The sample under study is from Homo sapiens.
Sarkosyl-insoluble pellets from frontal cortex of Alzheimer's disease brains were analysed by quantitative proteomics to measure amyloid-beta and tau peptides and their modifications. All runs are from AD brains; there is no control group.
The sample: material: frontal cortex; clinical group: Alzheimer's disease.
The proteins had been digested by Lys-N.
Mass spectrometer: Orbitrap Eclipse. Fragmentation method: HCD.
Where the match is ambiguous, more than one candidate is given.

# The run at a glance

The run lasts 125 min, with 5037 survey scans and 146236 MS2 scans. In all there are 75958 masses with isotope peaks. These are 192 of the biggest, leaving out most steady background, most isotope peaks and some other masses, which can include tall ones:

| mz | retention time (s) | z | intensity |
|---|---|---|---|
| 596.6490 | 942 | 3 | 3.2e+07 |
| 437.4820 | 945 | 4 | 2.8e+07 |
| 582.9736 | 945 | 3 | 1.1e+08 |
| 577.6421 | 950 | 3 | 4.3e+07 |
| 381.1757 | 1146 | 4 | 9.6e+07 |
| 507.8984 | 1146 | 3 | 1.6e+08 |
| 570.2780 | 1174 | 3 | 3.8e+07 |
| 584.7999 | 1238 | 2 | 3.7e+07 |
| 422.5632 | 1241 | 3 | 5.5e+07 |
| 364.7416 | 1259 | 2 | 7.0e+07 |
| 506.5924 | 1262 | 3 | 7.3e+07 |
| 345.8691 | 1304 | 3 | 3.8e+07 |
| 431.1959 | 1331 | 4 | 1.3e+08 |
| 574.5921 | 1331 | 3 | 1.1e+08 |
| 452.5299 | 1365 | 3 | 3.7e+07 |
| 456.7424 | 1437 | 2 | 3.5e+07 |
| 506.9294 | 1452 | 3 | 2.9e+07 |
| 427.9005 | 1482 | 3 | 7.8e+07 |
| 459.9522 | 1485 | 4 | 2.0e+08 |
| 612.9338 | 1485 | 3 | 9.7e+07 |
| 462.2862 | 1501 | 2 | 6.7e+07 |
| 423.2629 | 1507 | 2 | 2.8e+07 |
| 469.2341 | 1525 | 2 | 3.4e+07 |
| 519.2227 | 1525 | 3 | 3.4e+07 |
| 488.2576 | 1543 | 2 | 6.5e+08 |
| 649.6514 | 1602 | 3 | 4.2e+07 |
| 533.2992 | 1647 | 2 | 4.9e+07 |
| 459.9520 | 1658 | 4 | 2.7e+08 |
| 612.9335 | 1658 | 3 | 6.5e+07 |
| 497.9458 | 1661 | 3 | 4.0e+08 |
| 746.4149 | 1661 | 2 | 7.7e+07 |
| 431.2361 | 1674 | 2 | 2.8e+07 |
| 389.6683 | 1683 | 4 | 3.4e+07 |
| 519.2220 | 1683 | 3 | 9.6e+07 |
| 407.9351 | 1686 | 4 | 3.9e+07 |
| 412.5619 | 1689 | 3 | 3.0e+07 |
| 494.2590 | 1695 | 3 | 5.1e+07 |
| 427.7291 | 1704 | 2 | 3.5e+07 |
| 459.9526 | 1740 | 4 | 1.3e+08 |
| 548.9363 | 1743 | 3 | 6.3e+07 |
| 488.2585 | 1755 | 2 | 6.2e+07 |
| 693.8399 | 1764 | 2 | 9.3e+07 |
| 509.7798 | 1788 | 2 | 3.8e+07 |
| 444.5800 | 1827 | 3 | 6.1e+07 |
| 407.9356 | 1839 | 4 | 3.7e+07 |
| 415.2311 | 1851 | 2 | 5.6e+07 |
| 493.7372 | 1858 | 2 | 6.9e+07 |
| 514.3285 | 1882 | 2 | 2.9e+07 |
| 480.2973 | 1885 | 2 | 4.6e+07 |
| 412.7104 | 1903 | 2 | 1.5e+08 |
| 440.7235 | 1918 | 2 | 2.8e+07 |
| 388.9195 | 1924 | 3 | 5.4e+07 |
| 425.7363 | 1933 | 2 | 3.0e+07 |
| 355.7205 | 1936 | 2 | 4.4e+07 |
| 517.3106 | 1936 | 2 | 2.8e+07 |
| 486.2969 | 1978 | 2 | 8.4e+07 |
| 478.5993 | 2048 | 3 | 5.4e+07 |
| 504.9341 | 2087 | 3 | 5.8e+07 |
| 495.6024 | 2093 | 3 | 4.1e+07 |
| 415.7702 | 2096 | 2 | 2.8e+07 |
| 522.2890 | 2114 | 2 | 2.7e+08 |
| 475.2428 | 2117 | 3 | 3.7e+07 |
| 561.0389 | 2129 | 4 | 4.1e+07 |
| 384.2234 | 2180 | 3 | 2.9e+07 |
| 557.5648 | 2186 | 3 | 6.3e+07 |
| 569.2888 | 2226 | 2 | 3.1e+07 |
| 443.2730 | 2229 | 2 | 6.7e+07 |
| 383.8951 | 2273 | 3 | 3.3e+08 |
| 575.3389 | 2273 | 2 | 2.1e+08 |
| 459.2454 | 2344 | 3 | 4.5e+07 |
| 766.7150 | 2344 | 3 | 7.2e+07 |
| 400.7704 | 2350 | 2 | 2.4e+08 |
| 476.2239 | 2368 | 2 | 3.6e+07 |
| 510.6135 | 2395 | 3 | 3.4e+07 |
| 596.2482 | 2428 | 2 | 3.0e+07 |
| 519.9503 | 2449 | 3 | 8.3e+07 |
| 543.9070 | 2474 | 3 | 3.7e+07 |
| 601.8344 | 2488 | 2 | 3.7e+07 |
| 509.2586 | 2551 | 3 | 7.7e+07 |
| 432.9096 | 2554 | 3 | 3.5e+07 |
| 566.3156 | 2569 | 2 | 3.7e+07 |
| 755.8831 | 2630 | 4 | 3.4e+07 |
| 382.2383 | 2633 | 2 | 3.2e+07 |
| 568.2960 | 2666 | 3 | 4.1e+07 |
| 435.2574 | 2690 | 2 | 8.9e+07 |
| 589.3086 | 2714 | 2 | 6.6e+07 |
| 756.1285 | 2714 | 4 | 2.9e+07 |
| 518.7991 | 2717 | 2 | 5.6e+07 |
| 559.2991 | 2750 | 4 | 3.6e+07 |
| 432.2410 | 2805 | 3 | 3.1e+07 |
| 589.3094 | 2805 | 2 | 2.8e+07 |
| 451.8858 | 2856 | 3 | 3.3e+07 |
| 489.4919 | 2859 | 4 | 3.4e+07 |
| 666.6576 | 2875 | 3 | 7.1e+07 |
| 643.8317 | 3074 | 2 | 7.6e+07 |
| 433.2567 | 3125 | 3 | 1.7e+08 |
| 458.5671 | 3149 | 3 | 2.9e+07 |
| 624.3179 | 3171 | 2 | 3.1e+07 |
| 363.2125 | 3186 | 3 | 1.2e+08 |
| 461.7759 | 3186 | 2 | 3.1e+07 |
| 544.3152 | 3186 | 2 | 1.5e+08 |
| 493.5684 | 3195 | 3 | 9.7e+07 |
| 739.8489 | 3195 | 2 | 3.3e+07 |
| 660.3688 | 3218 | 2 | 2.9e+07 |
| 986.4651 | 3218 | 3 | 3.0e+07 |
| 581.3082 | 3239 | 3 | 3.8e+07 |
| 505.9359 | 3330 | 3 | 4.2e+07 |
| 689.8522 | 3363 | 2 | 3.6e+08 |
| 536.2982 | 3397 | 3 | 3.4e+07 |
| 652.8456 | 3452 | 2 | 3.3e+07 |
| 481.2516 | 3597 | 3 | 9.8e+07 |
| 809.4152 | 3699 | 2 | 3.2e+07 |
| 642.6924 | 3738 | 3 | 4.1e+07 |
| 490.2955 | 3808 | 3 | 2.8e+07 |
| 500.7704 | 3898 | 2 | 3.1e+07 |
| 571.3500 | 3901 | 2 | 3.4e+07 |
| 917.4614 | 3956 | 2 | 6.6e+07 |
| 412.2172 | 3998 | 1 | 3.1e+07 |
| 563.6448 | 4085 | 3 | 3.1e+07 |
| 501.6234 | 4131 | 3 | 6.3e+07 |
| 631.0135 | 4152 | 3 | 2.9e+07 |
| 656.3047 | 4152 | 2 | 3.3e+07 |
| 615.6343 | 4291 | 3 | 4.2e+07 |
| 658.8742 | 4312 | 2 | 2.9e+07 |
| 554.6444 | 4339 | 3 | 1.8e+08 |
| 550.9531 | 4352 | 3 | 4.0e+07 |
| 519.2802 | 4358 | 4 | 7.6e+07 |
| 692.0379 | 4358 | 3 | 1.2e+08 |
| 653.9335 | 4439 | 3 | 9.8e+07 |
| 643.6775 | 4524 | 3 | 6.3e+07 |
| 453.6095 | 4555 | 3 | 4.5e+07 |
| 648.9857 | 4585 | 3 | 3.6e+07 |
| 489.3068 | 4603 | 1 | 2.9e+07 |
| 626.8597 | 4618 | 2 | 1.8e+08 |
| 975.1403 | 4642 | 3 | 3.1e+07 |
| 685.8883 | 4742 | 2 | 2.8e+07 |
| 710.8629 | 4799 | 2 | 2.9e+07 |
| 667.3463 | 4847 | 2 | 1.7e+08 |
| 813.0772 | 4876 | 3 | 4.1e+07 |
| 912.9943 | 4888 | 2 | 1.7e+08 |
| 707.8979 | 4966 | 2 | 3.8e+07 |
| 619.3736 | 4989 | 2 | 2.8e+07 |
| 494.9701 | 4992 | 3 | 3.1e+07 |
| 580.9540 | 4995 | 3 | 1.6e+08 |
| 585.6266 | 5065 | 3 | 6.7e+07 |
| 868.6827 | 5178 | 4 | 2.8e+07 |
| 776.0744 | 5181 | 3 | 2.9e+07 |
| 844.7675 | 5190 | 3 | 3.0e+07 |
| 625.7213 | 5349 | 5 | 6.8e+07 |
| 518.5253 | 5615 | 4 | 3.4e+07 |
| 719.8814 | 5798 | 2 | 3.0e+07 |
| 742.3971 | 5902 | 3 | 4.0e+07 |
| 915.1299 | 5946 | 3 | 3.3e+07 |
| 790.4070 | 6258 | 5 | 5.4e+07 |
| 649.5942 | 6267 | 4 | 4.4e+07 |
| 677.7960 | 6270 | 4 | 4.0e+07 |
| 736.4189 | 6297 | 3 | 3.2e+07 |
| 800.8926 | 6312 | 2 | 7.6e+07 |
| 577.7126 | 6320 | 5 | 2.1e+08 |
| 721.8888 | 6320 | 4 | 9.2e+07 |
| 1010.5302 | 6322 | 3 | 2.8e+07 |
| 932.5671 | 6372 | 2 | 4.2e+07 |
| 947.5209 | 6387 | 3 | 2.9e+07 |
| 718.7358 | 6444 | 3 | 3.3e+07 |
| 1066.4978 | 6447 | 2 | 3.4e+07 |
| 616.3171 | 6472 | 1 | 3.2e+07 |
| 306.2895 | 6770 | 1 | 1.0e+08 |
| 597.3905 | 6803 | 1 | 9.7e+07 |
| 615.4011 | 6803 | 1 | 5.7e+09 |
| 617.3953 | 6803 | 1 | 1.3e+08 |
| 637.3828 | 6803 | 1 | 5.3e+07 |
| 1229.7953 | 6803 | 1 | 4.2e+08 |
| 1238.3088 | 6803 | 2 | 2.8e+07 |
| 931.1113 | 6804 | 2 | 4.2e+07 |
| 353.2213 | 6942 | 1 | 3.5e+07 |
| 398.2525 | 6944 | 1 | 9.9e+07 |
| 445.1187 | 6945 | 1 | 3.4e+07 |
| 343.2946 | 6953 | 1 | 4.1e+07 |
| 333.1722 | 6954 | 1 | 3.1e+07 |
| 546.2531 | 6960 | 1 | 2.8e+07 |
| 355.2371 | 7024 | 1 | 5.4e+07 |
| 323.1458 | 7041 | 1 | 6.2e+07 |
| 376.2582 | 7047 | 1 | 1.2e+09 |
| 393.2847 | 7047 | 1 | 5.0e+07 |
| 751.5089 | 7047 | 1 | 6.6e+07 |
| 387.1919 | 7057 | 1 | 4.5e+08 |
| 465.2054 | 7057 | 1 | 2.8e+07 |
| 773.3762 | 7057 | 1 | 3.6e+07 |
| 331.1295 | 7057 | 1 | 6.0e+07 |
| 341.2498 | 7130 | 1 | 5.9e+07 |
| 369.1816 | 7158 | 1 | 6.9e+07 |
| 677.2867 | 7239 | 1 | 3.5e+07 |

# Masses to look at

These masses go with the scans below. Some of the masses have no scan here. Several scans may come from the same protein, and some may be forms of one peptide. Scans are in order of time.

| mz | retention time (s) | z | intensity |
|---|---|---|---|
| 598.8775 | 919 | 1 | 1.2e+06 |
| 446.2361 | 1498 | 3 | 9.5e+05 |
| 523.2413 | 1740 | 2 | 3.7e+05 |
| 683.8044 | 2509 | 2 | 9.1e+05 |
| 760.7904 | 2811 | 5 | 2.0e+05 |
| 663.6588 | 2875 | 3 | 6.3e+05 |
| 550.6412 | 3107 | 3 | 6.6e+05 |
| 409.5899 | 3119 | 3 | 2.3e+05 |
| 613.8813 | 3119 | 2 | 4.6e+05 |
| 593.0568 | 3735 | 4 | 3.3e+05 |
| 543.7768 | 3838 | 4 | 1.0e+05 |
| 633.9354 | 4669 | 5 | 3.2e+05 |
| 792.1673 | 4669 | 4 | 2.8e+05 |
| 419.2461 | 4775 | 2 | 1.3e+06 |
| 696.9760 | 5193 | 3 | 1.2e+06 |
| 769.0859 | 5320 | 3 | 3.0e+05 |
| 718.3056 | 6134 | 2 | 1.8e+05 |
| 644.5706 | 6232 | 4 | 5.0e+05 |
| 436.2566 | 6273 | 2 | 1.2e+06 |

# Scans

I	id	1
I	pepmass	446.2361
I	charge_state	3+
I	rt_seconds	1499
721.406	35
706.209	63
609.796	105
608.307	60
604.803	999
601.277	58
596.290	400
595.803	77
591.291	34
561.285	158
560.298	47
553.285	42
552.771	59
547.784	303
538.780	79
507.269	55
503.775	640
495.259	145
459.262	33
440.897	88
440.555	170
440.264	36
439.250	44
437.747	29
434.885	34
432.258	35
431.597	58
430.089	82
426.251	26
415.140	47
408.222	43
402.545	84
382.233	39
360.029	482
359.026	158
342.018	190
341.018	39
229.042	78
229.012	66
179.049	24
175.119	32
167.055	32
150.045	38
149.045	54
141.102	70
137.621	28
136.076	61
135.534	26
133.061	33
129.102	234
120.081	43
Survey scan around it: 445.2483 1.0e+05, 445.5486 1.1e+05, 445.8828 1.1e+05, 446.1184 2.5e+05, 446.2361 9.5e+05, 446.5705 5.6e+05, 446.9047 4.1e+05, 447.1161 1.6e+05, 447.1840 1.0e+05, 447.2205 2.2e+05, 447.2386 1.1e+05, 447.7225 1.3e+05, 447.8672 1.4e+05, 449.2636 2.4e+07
Top candidate: KSDERLTAFRN
Match confidence: 99%
Close rivals: none found
Fragment annotation: y1 at 133.061, y4 at 507.269, y5 at 608.307, y6 at 721.406, y7^2 at 439.250, y8^2 at 503.775, y9^2 at 561.285, y10^2 at 604.803, y5-NH3 at 591.291, y8-NH3^2 at 495.259, y9-NH3^2 at 552.771, y10-H2O^2 at 595.803, y10-NH3^2 at 596.290, precursor-NH3^3 at 440.555, imm(F) at 120.081

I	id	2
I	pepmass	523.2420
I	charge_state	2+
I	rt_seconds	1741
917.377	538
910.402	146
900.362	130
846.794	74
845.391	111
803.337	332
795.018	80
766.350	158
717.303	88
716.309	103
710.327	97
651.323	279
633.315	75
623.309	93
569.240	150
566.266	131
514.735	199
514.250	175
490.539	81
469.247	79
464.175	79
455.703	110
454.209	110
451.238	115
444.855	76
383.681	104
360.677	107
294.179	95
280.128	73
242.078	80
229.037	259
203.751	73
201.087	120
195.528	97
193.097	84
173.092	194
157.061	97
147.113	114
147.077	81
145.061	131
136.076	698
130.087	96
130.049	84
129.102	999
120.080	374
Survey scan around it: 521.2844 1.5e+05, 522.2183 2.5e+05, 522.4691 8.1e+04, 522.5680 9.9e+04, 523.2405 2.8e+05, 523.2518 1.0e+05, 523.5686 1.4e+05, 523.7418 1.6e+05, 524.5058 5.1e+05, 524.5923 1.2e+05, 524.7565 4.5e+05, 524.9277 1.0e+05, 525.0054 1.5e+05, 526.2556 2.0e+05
Top candidate: KNSFDC[Carbamidomethyl]FK
Match confidence: 99%
Close rivals: none found
Fragment annotation: y1 at 147.113, y2 at 294.179, y3 at 454.209, y4 at 569.240, y5 at 716.309, y6 at 803.337, y7 at 917.377, y1-H2O at 129.102, y1-NH3 at 130.087, y7-NH3 at 900.362, precursor-NH3^2 at 514.735, internal NSFD at 464.175, imm(F) at 120.080

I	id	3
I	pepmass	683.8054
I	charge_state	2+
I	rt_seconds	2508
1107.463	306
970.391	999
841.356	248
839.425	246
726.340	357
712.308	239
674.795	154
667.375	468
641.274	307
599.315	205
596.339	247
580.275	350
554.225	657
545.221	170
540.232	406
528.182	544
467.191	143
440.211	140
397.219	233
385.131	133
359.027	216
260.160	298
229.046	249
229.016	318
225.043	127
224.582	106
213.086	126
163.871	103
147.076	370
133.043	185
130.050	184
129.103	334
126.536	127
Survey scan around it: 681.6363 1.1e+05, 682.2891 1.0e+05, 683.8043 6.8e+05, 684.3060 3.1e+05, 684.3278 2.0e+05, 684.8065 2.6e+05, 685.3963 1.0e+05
Top candidate: [Acetyl]-TSC[Carbamidomethyl]HIAEEHIQ
Match confidence: 99%
Close rivals: none found
Fragment annotation: y1 at 147.076, y2 at 260.160, y3 at 397.219, y6 at 726.340, y7 at 839.425, b4 at 528.182, b5 at 641.274, b6 at 712.308, b7 at 841.356, b8 at 970.391, b9^2 at 554.225, y1-NH3 at 130.050, b2-H2O at 213.086, b9-H2O^2 at 545.221, precursor-H2O^2 at 674.795, internal SC[Carbamidomethyl]H at 385.131, internal AEEH at 467.191, imm(C(cam)) at 133.043

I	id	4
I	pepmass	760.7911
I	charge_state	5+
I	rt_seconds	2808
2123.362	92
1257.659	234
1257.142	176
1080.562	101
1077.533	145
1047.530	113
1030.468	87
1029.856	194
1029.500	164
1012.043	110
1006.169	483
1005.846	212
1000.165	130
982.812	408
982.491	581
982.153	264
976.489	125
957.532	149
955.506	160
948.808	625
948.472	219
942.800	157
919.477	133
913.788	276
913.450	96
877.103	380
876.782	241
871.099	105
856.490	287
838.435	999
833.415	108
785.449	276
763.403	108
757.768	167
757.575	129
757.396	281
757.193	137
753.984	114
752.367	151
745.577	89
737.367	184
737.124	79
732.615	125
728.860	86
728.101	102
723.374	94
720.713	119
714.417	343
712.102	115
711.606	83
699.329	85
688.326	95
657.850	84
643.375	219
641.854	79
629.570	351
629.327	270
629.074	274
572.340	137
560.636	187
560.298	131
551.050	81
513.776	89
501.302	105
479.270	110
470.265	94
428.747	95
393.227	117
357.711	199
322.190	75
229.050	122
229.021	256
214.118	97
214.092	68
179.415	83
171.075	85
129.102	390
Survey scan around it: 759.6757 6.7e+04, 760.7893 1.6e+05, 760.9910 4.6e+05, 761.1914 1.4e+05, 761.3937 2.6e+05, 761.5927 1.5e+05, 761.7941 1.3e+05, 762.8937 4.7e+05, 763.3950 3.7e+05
Top candidate: KVTTAAAAAATSQDPEQHLTELREPAPGTNQRQPSK
Match confidence: 90%
Close rivals: none found
Fragment annotation: y15^3 at 560.298, y22^2 at 1257.142, y22^3 at 838.435, y23^3 at 876.782, y24^3 at 919.477, y25^3 at 948.472, y26^3 at 982.153, y27^3 at 1005.846, y28^3 at 1029.500, b5 at 501.302, b6 at 572.340, b7 at 643.375, b7^2 at 322.190, b8 at 714.417, b8^2 at 357.711, b9 at 785.449, b9^2 at 393.227, b10 at 856.490, b10^2 at 428.747, b11 at 957.532, b11^2 at 479.270, y1-H2O at 129.102, b11-H2O^2 at 470.265, b12-H2O^2 at 513.776, precursor-H2O^5 at 757.193, precursor-NH3^5 at 757.396, internal AAA at 214.118, y15^3 13C at 560.636, y25^3 13C at 948.808, y26^3 13C at 982.491

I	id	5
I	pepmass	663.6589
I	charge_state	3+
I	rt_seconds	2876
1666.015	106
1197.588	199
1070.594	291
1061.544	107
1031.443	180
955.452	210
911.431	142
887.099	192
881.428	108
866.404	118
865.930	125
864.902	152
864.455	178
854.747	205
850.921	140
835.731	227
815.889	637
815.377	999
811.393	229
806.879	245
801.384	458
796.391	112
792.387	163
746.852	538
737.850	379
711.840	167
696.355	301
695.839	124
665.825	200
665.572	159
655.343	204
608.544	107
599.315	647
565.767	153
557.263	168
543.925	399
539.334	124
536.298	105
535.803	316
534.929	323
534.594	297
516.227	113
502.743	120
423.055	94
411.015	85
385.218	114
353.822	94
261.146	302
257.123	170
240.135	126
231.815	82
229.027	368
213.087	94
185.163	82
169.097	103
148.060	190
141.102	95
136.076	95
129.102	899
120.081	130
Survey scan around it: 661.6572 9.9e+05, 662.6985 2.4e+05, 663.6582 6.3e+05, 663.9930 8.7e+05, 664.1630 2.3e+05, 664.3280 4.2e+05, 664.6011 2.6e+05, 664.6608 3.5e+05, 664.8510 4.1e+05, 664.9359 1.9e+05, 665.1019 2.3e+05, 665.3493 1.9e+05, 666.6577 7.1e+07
Top candidate: KGGAAVDPDSGLEHSAHVLE
Match confidence: 99%
Close rivals: none found
Fragment annotation: y1 at 148.060, y2 at 261.146, y6 at 655.343, y7 at 792.387, y13^2 at 695.839, b5 at 385.218, b7 at 599.315, b8 at 696.355, b9 at 811.393, b11 at 955.452, b13 at 1197.588, b16^2 at 746.852, b17^2 at 815.377, b18^2 at 864.902, y4-H2O^2 at 240.135, b2-NH3 at 169.097, b16-H2O^2 at 737.850, b17-NH3^2 at 806.879, internal GGAA at 257.123

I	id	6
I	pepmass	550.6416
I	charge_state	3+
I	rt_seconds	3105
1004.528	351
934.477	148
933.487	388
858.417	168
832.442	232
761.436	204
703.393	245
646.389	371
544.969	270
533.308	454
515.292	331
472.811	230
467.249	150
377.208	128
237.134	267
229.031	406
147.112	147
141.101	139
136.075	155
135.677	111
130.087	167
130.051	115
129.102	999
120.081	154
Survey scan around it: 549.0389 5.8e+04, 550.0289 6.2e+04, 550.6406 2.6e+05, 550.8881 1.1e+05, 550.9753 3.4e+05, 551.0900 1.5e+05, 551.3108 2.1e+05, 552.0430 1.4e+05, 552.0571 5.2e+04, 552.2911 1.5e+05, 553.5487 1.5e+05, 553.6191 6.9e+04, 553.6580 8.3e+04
Top candidate: KGFSLLATEDKEALK
Match confidence: 90%
Close rivals: none found
Fragment annotation: y1 at 147.112, y6 at 703.393, y7 at 832.442, y8 at 933.487, y8^2 at 467.249, y9 at 1004.528, b5 at 533.308, b6 at 646.389, y1-H2O at 129.102, y1-NH3 at 130.087, b5-H2O at 515.292, precursor-NH3^3 at 544.969, imm(F) at 120.081

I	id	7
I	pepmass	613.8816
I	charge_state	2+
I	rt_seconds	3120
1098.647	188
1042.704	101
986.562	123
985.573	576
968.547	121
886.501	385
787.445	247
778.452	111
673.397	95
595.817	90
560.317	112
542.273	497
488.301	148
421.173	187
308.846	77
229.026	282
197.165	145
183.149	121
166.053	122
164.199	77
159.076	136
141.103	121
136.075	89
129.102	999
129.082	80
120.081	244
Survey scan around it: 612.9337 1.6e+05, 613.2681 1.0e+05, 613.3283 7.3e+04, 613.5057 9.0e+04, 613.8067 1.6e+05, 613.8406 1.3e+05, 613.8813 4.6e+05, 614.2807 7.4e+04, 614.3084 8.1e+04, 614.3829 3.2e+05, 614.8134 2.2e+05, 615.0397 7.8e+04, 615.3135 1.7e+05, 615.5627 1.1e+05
Top candidate: KIVVNLTGRLN
Match confidence: 99%
Close rivals: none found
Fragment annotation: y5 at 560.317, y6 at 673.397, y7 at 787.445, y8 at 886.501, y9 at 985.573, y10 at 1098.647, y9-NH3 at 968.547

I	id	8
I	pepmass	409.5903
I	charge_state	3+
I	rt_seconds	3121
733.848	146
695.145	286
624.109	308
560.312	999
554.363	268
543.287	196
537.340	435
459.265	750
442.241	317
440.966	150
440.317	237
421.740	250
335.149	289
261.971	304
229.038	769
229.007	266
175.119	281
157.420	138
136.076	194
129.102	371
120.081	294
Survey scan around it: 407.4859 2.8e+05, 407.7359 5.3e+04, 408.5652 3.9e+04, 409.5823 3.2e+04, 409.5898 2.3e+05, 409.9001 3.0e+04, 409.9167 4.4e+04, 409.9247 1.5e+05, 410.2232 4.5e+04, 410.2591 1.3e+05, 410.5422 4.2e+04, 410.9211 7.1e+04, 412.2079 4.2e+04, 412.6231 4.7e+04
Top candidate: KIVVNLTGRLN
Match confidence: 90%
Close rivals: none found
Fragment annotation: y4 at 459.265, y5 at 560.312, b4 at 440.317, b5 at 554.363, y4-NH3 at 442.241, y5-NH3 at 543.287, b5-NH3 at 537.340

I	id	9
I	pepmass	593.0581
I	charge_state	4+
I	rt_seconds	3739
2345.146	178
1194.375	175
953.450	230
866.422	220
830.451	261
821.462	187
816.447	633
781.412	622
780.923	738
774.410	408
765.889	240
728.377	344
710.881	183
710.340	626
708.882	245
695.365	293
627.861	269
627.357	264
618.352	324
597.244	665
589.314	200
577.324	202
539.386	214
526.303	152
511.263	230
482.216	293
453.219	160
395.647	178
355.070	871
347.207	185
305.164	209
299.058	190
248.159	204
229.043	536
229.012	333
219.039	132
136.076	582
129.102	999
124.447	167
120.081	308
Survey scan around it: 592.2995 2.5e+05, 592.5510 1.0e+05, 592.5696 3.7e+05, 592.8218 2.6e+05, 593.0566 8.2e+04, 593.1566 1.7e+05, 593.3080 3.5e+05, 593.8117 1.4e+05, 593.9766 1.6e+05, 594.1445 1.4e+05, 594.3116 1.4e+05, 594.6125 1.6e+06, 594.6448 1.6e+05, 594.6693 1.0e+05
Top candidate: RLQVAARAGQTTYSGVIDC[Carbamidomethyl]FR
Match confidence: 90%
Close rivals: none found
Fragment annotation: y3 at 482.216, y4 at 597.244, y5 at 710.340, y7 at 866.422, y8 at 953.450, b10^2 at 526.303, b12^2 at 627.357, b13^2 at 708.882, b15^2 at 780.923, b16^2 at 830.451, y2-NH3 at 305.164, b12-H2O^2 at 618.352, imm(F) at 120.081, imm(Y) at 136.076, b12^2 13C at 627.861

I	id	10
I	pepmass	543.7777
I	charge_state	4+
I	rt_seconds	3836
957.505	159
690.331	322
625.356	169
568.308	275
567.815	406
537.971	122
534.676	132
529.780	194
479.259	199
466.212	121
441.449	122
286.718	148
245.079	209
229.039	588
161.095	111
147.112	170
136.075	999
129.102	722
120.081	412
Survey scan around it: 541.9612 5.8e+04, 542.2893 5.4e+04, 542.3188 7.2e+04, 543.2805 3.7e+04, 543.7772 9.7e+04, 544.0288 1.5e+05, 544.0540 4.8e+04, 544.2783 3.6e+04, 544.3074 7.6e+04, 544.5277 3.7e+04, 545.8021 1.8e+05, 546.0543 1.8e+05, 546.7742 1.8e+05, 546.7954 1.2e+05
Top candidate: KKFYPLEIDYGQDEEAVK
Match confidence: 60%
Close rivals: none found
Fragment annotation: y1 at 147.112, y6 at 690.331, b2^2 at 129.102, b9^2 at 567.815, internal DE at 245.079, imm(F) at 120.081, imm(Y) at 136.075

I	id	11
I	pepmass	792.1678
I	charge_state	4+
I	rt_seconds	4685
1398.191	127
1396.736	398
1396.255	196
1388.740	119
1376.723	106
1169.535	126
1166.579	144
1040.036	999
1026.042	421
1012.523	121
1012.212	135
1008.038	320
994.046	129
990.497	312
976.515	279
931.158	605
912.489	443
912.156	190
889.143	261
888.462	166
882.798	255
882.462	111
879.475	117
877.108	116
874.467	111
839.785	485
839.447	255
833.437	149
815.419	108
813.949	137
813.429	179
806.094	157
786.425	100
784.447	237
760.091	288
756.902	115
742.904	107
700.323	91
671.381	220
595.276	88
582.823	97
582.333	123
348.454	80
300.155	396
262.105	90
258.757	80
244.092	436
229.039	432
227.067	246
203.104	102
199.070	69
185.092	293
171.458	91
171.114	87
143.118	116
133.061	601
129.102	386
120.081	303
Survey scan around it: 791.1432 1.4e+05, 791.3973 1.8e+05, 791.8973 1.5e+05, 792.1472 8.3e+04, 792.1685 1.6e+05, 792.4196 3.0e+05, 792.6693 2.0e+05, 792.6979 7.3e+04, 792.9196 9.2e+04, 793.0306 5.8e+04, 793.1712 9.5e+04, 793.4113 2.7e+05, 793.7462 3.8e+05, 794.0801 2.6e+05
Top candidate: KSRIADLPPANPDHIGGYRLATATFAGIEN
Match confidence: 90%
Close rivals: none found
Fragment annotation: y1 at 133.061, y2 at 262.105, b6 at 671.381, b11^2 at 582.333, b14^2 at 756.902, b15^2 at 813.429, b24^3 at 839.447, b25^3 at 888.462, b26^3 at 912.156, b27^2 at 1396.255, b27^3 at 931.158, y2-H2O at 244.092, b16-NH3^2 at 833.437, internal IAD at 300.155, imm(F) at 120.081, b24^3 13C at 839.785, b26^3 13C at 912.489

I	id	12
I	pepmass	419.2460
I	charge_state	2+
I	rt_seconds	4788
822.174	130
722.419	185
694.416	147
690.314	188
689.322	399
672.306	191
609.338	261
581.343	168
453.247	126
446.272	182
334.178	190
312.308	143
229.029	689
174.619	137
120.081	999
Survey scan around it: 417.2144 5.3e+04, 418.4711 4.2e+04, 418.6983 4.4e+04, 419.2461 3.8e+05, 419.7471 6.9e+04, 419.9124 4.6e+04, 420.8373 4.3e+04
Top candidate: KFGLYLP
Match confidence: 75%
Close rivals: none found
Fragment annotation: b4 at 446.272, b5 at 609.338, b6 at 722.419, a5 at 581.343, internal GLY at 334.178, imm(F) at 120.081

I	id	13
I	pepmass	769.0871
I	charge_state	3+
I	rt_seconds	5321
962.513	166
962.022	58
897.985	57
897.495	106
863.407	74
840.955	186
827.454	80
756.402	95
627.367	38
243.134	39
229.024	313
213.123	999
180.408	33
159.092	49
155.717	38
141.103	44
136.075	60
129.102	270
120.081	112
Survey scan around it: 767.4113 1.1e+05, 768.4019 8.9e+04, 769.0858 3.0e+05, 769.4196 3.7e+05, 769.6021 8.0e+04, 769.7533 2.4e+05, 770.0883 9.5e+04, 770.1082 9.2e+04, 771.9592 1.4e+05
Top candidate: KAAVAWEAGKPLSIEEIEVAPP
Match confidence: 90%
Close rivals: none found
Fragment annotation: y2 at 213.123, b6 at 627.367, b7 at 756.402, b8 at 827.454, b16^2 at 840.955, b17^2 at 897.495, b18^2 at 962.022, internal IE at 243.134, imm(W) at 159.092

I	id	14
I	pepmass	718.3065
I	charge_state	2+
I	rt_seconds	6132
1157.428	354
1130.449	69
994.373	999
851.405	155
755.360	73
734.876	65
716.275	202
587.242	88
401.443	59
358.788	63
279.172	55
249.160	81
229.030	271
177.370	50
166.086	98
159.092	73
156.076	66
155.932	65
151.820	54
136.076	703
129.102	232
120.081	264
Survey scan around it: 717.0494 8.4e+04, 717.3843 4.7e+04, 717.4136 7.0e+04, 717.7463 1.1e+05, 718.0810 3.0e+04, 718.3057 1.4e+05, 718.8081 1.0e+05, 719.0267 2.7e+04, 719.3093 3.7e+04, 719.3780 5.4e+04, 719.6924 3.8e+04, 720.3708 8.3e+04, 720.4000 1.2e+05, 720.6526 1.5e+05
Top candidate: [Acetyl]-GTRDDEYDYLF
Match confidence: 99%
Close rivals: none found
Fragment annotation: y1 at 166.086, y2 at 279.172, b5 at 587.242, b6 at 716.275, b8 at 994.373, b9 at 1157.428, imm(F) at 120.081, imm(Y) at 136.076

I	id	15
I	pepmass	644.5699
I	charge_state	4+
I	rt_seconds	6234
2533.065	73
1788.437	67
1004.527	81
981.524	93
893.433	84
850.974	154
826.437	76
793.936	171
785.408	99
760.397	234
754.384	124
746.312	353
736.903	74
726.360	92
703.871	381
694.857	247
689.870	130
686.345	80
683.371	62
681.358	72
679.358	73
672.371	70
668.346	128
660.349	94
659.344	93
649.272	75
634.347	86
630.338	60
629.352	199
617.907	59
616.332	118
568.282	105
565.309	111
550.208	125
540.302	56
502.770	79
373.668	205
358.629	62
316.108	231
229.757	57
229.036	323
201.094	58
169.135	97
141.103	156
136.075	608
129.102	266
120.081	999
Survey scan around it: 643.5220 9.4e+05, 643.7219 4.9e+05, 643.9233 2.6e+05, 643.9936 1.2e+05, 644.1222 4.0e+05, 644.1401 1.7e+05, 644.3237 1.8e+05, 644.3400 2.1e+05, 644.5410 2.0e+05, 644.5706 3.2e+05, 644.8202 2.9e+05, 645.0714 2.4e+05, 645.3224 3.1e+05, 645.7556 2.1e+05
Top candidate: KAC[Carbamidomethyl]FLRDIPFSAIYFPVYAHC[Carbamidomethyl]
Match confidence: 90%
Close rivals: none found
Fragment annotation: y2 at 316.108, y4 at 550.208, y5 at 649.272, y6^2 at 373.668, b8 at 1004.527, b8^2 at 502.770, b11^2 at 668.346, b12^2 at 703.871, b11-H2O^2 at 659.344, b12-H2O^2 at 694.857, imm(F) at 120.081, imm(Y) at 136.075

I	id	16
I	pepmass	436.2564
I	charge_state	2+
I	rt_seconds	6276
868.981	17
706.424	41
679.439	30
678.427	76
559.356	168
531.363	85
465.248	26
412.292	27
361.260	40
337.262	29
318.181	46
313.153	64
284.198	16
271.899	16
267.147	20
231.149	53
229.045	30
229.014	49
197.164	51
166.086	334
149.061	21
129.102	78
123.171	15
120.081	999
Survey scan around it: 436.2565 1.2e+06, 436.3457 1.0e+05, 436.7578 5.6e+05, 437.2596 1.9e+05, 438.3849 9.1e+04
Top candidate: KILGFFF
Match confidence: 75%
Close rivals: none found
Fragment annotation: y1 at 166.086, y2 at 313.153, b4 at 412.292, b5 at 559.356, b6 at 706.424, b3-H2O at 337.262, a5 at 531.363, a6 at 678.427, internal LGF at 318.181, internal LGFF at 465.248, imm(F) at 120.081

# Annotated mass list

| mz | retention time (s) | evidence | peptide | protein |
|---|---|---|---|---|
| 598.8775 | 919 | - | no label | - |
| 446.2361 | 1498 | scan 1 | KSDERLTAFRN | NDUFB1 |
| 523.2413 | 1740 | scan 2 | KNSFDC[Carbamidomethyl]FK | SLC25A12 (or a close relative) |
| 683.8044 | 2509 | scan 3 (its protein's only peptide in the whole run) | [Acetyl]-TSC[Carbamidomethyl]HIAEEHIQ | ASPA (rests on one peptide) |
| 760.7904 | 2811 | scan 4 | KVTTAAAAAATSQDPEQHLTELREPAPGTNQRQPSK | COPS7A |
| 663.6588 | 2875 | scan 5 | KGGAAVDPDSGLEHSAHVLE | PARP1 |
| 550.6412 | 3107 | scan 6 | KGFSLLATEDKEALK | PARP1 |
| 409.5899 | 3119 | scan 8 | KIVVNLTGRLN | RPS15A |
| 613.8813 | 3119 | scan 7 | KIVVNLTGRLN | RPS15A |
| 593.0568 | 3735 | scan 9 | RLQVAARAGQTTYSGVIDC[Carbamidomethyl]FR | SLC25A12 (or a close relative) |
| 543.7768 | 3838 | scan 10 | KKFYPLEIDYGQDEEAVK (uncertain) | PARP1, if the peptide is right |
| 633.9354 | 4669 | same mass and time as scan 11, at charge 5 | KSRIADLPPANPDHIGGYRLATATFAGIEN | SLC25A12 |
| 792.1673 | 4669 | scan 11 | KSRIADLPPANPDHIGGYRLATATFAGIEN | SLC25A12 |
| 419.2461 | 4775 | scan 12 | KFGLYLP (uncertain) | SLC25A12 (or a close relative), if the peptide is right |
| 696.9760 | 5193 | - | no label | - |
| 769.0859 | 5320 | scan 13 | KAAVAWEAGKPLSIEEIEVAPP | ADH5 |
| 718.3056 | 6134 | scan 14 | [Acetyl]-GTRDDEYDYLF | RAB11B (or a close relative) |
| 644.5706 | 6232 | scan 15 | KAC[Carbamidomethyl]FLRDIPFSAIYFPVYAHC[Carbamidomethyl] | SLC25A12 |
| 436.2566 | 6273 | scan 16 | KILGFFF (uncertain) | RPS15A, if the peptide is right |

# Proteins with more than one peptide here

- Scans 2, 9, 11 and 15: 4 peptides of Electrogenic aspartate/glutamate antiporter SLC25A12, mitochondrial (SLC25A12, O75746). These scans cover residues 370-377, 485-505, 545-565 and 622-651 of its 678 residues. 2 of the peptides could also come from a close relative. Scan 12 may belong here too.
- Scans 5 and 6: 2 peptides of Poly [ADP-ribose] polymerase 1 (PARP1, P09874). These scans cover residues 182-196 and 528-547 of its 1014 residues. Scan 10 may belong here too.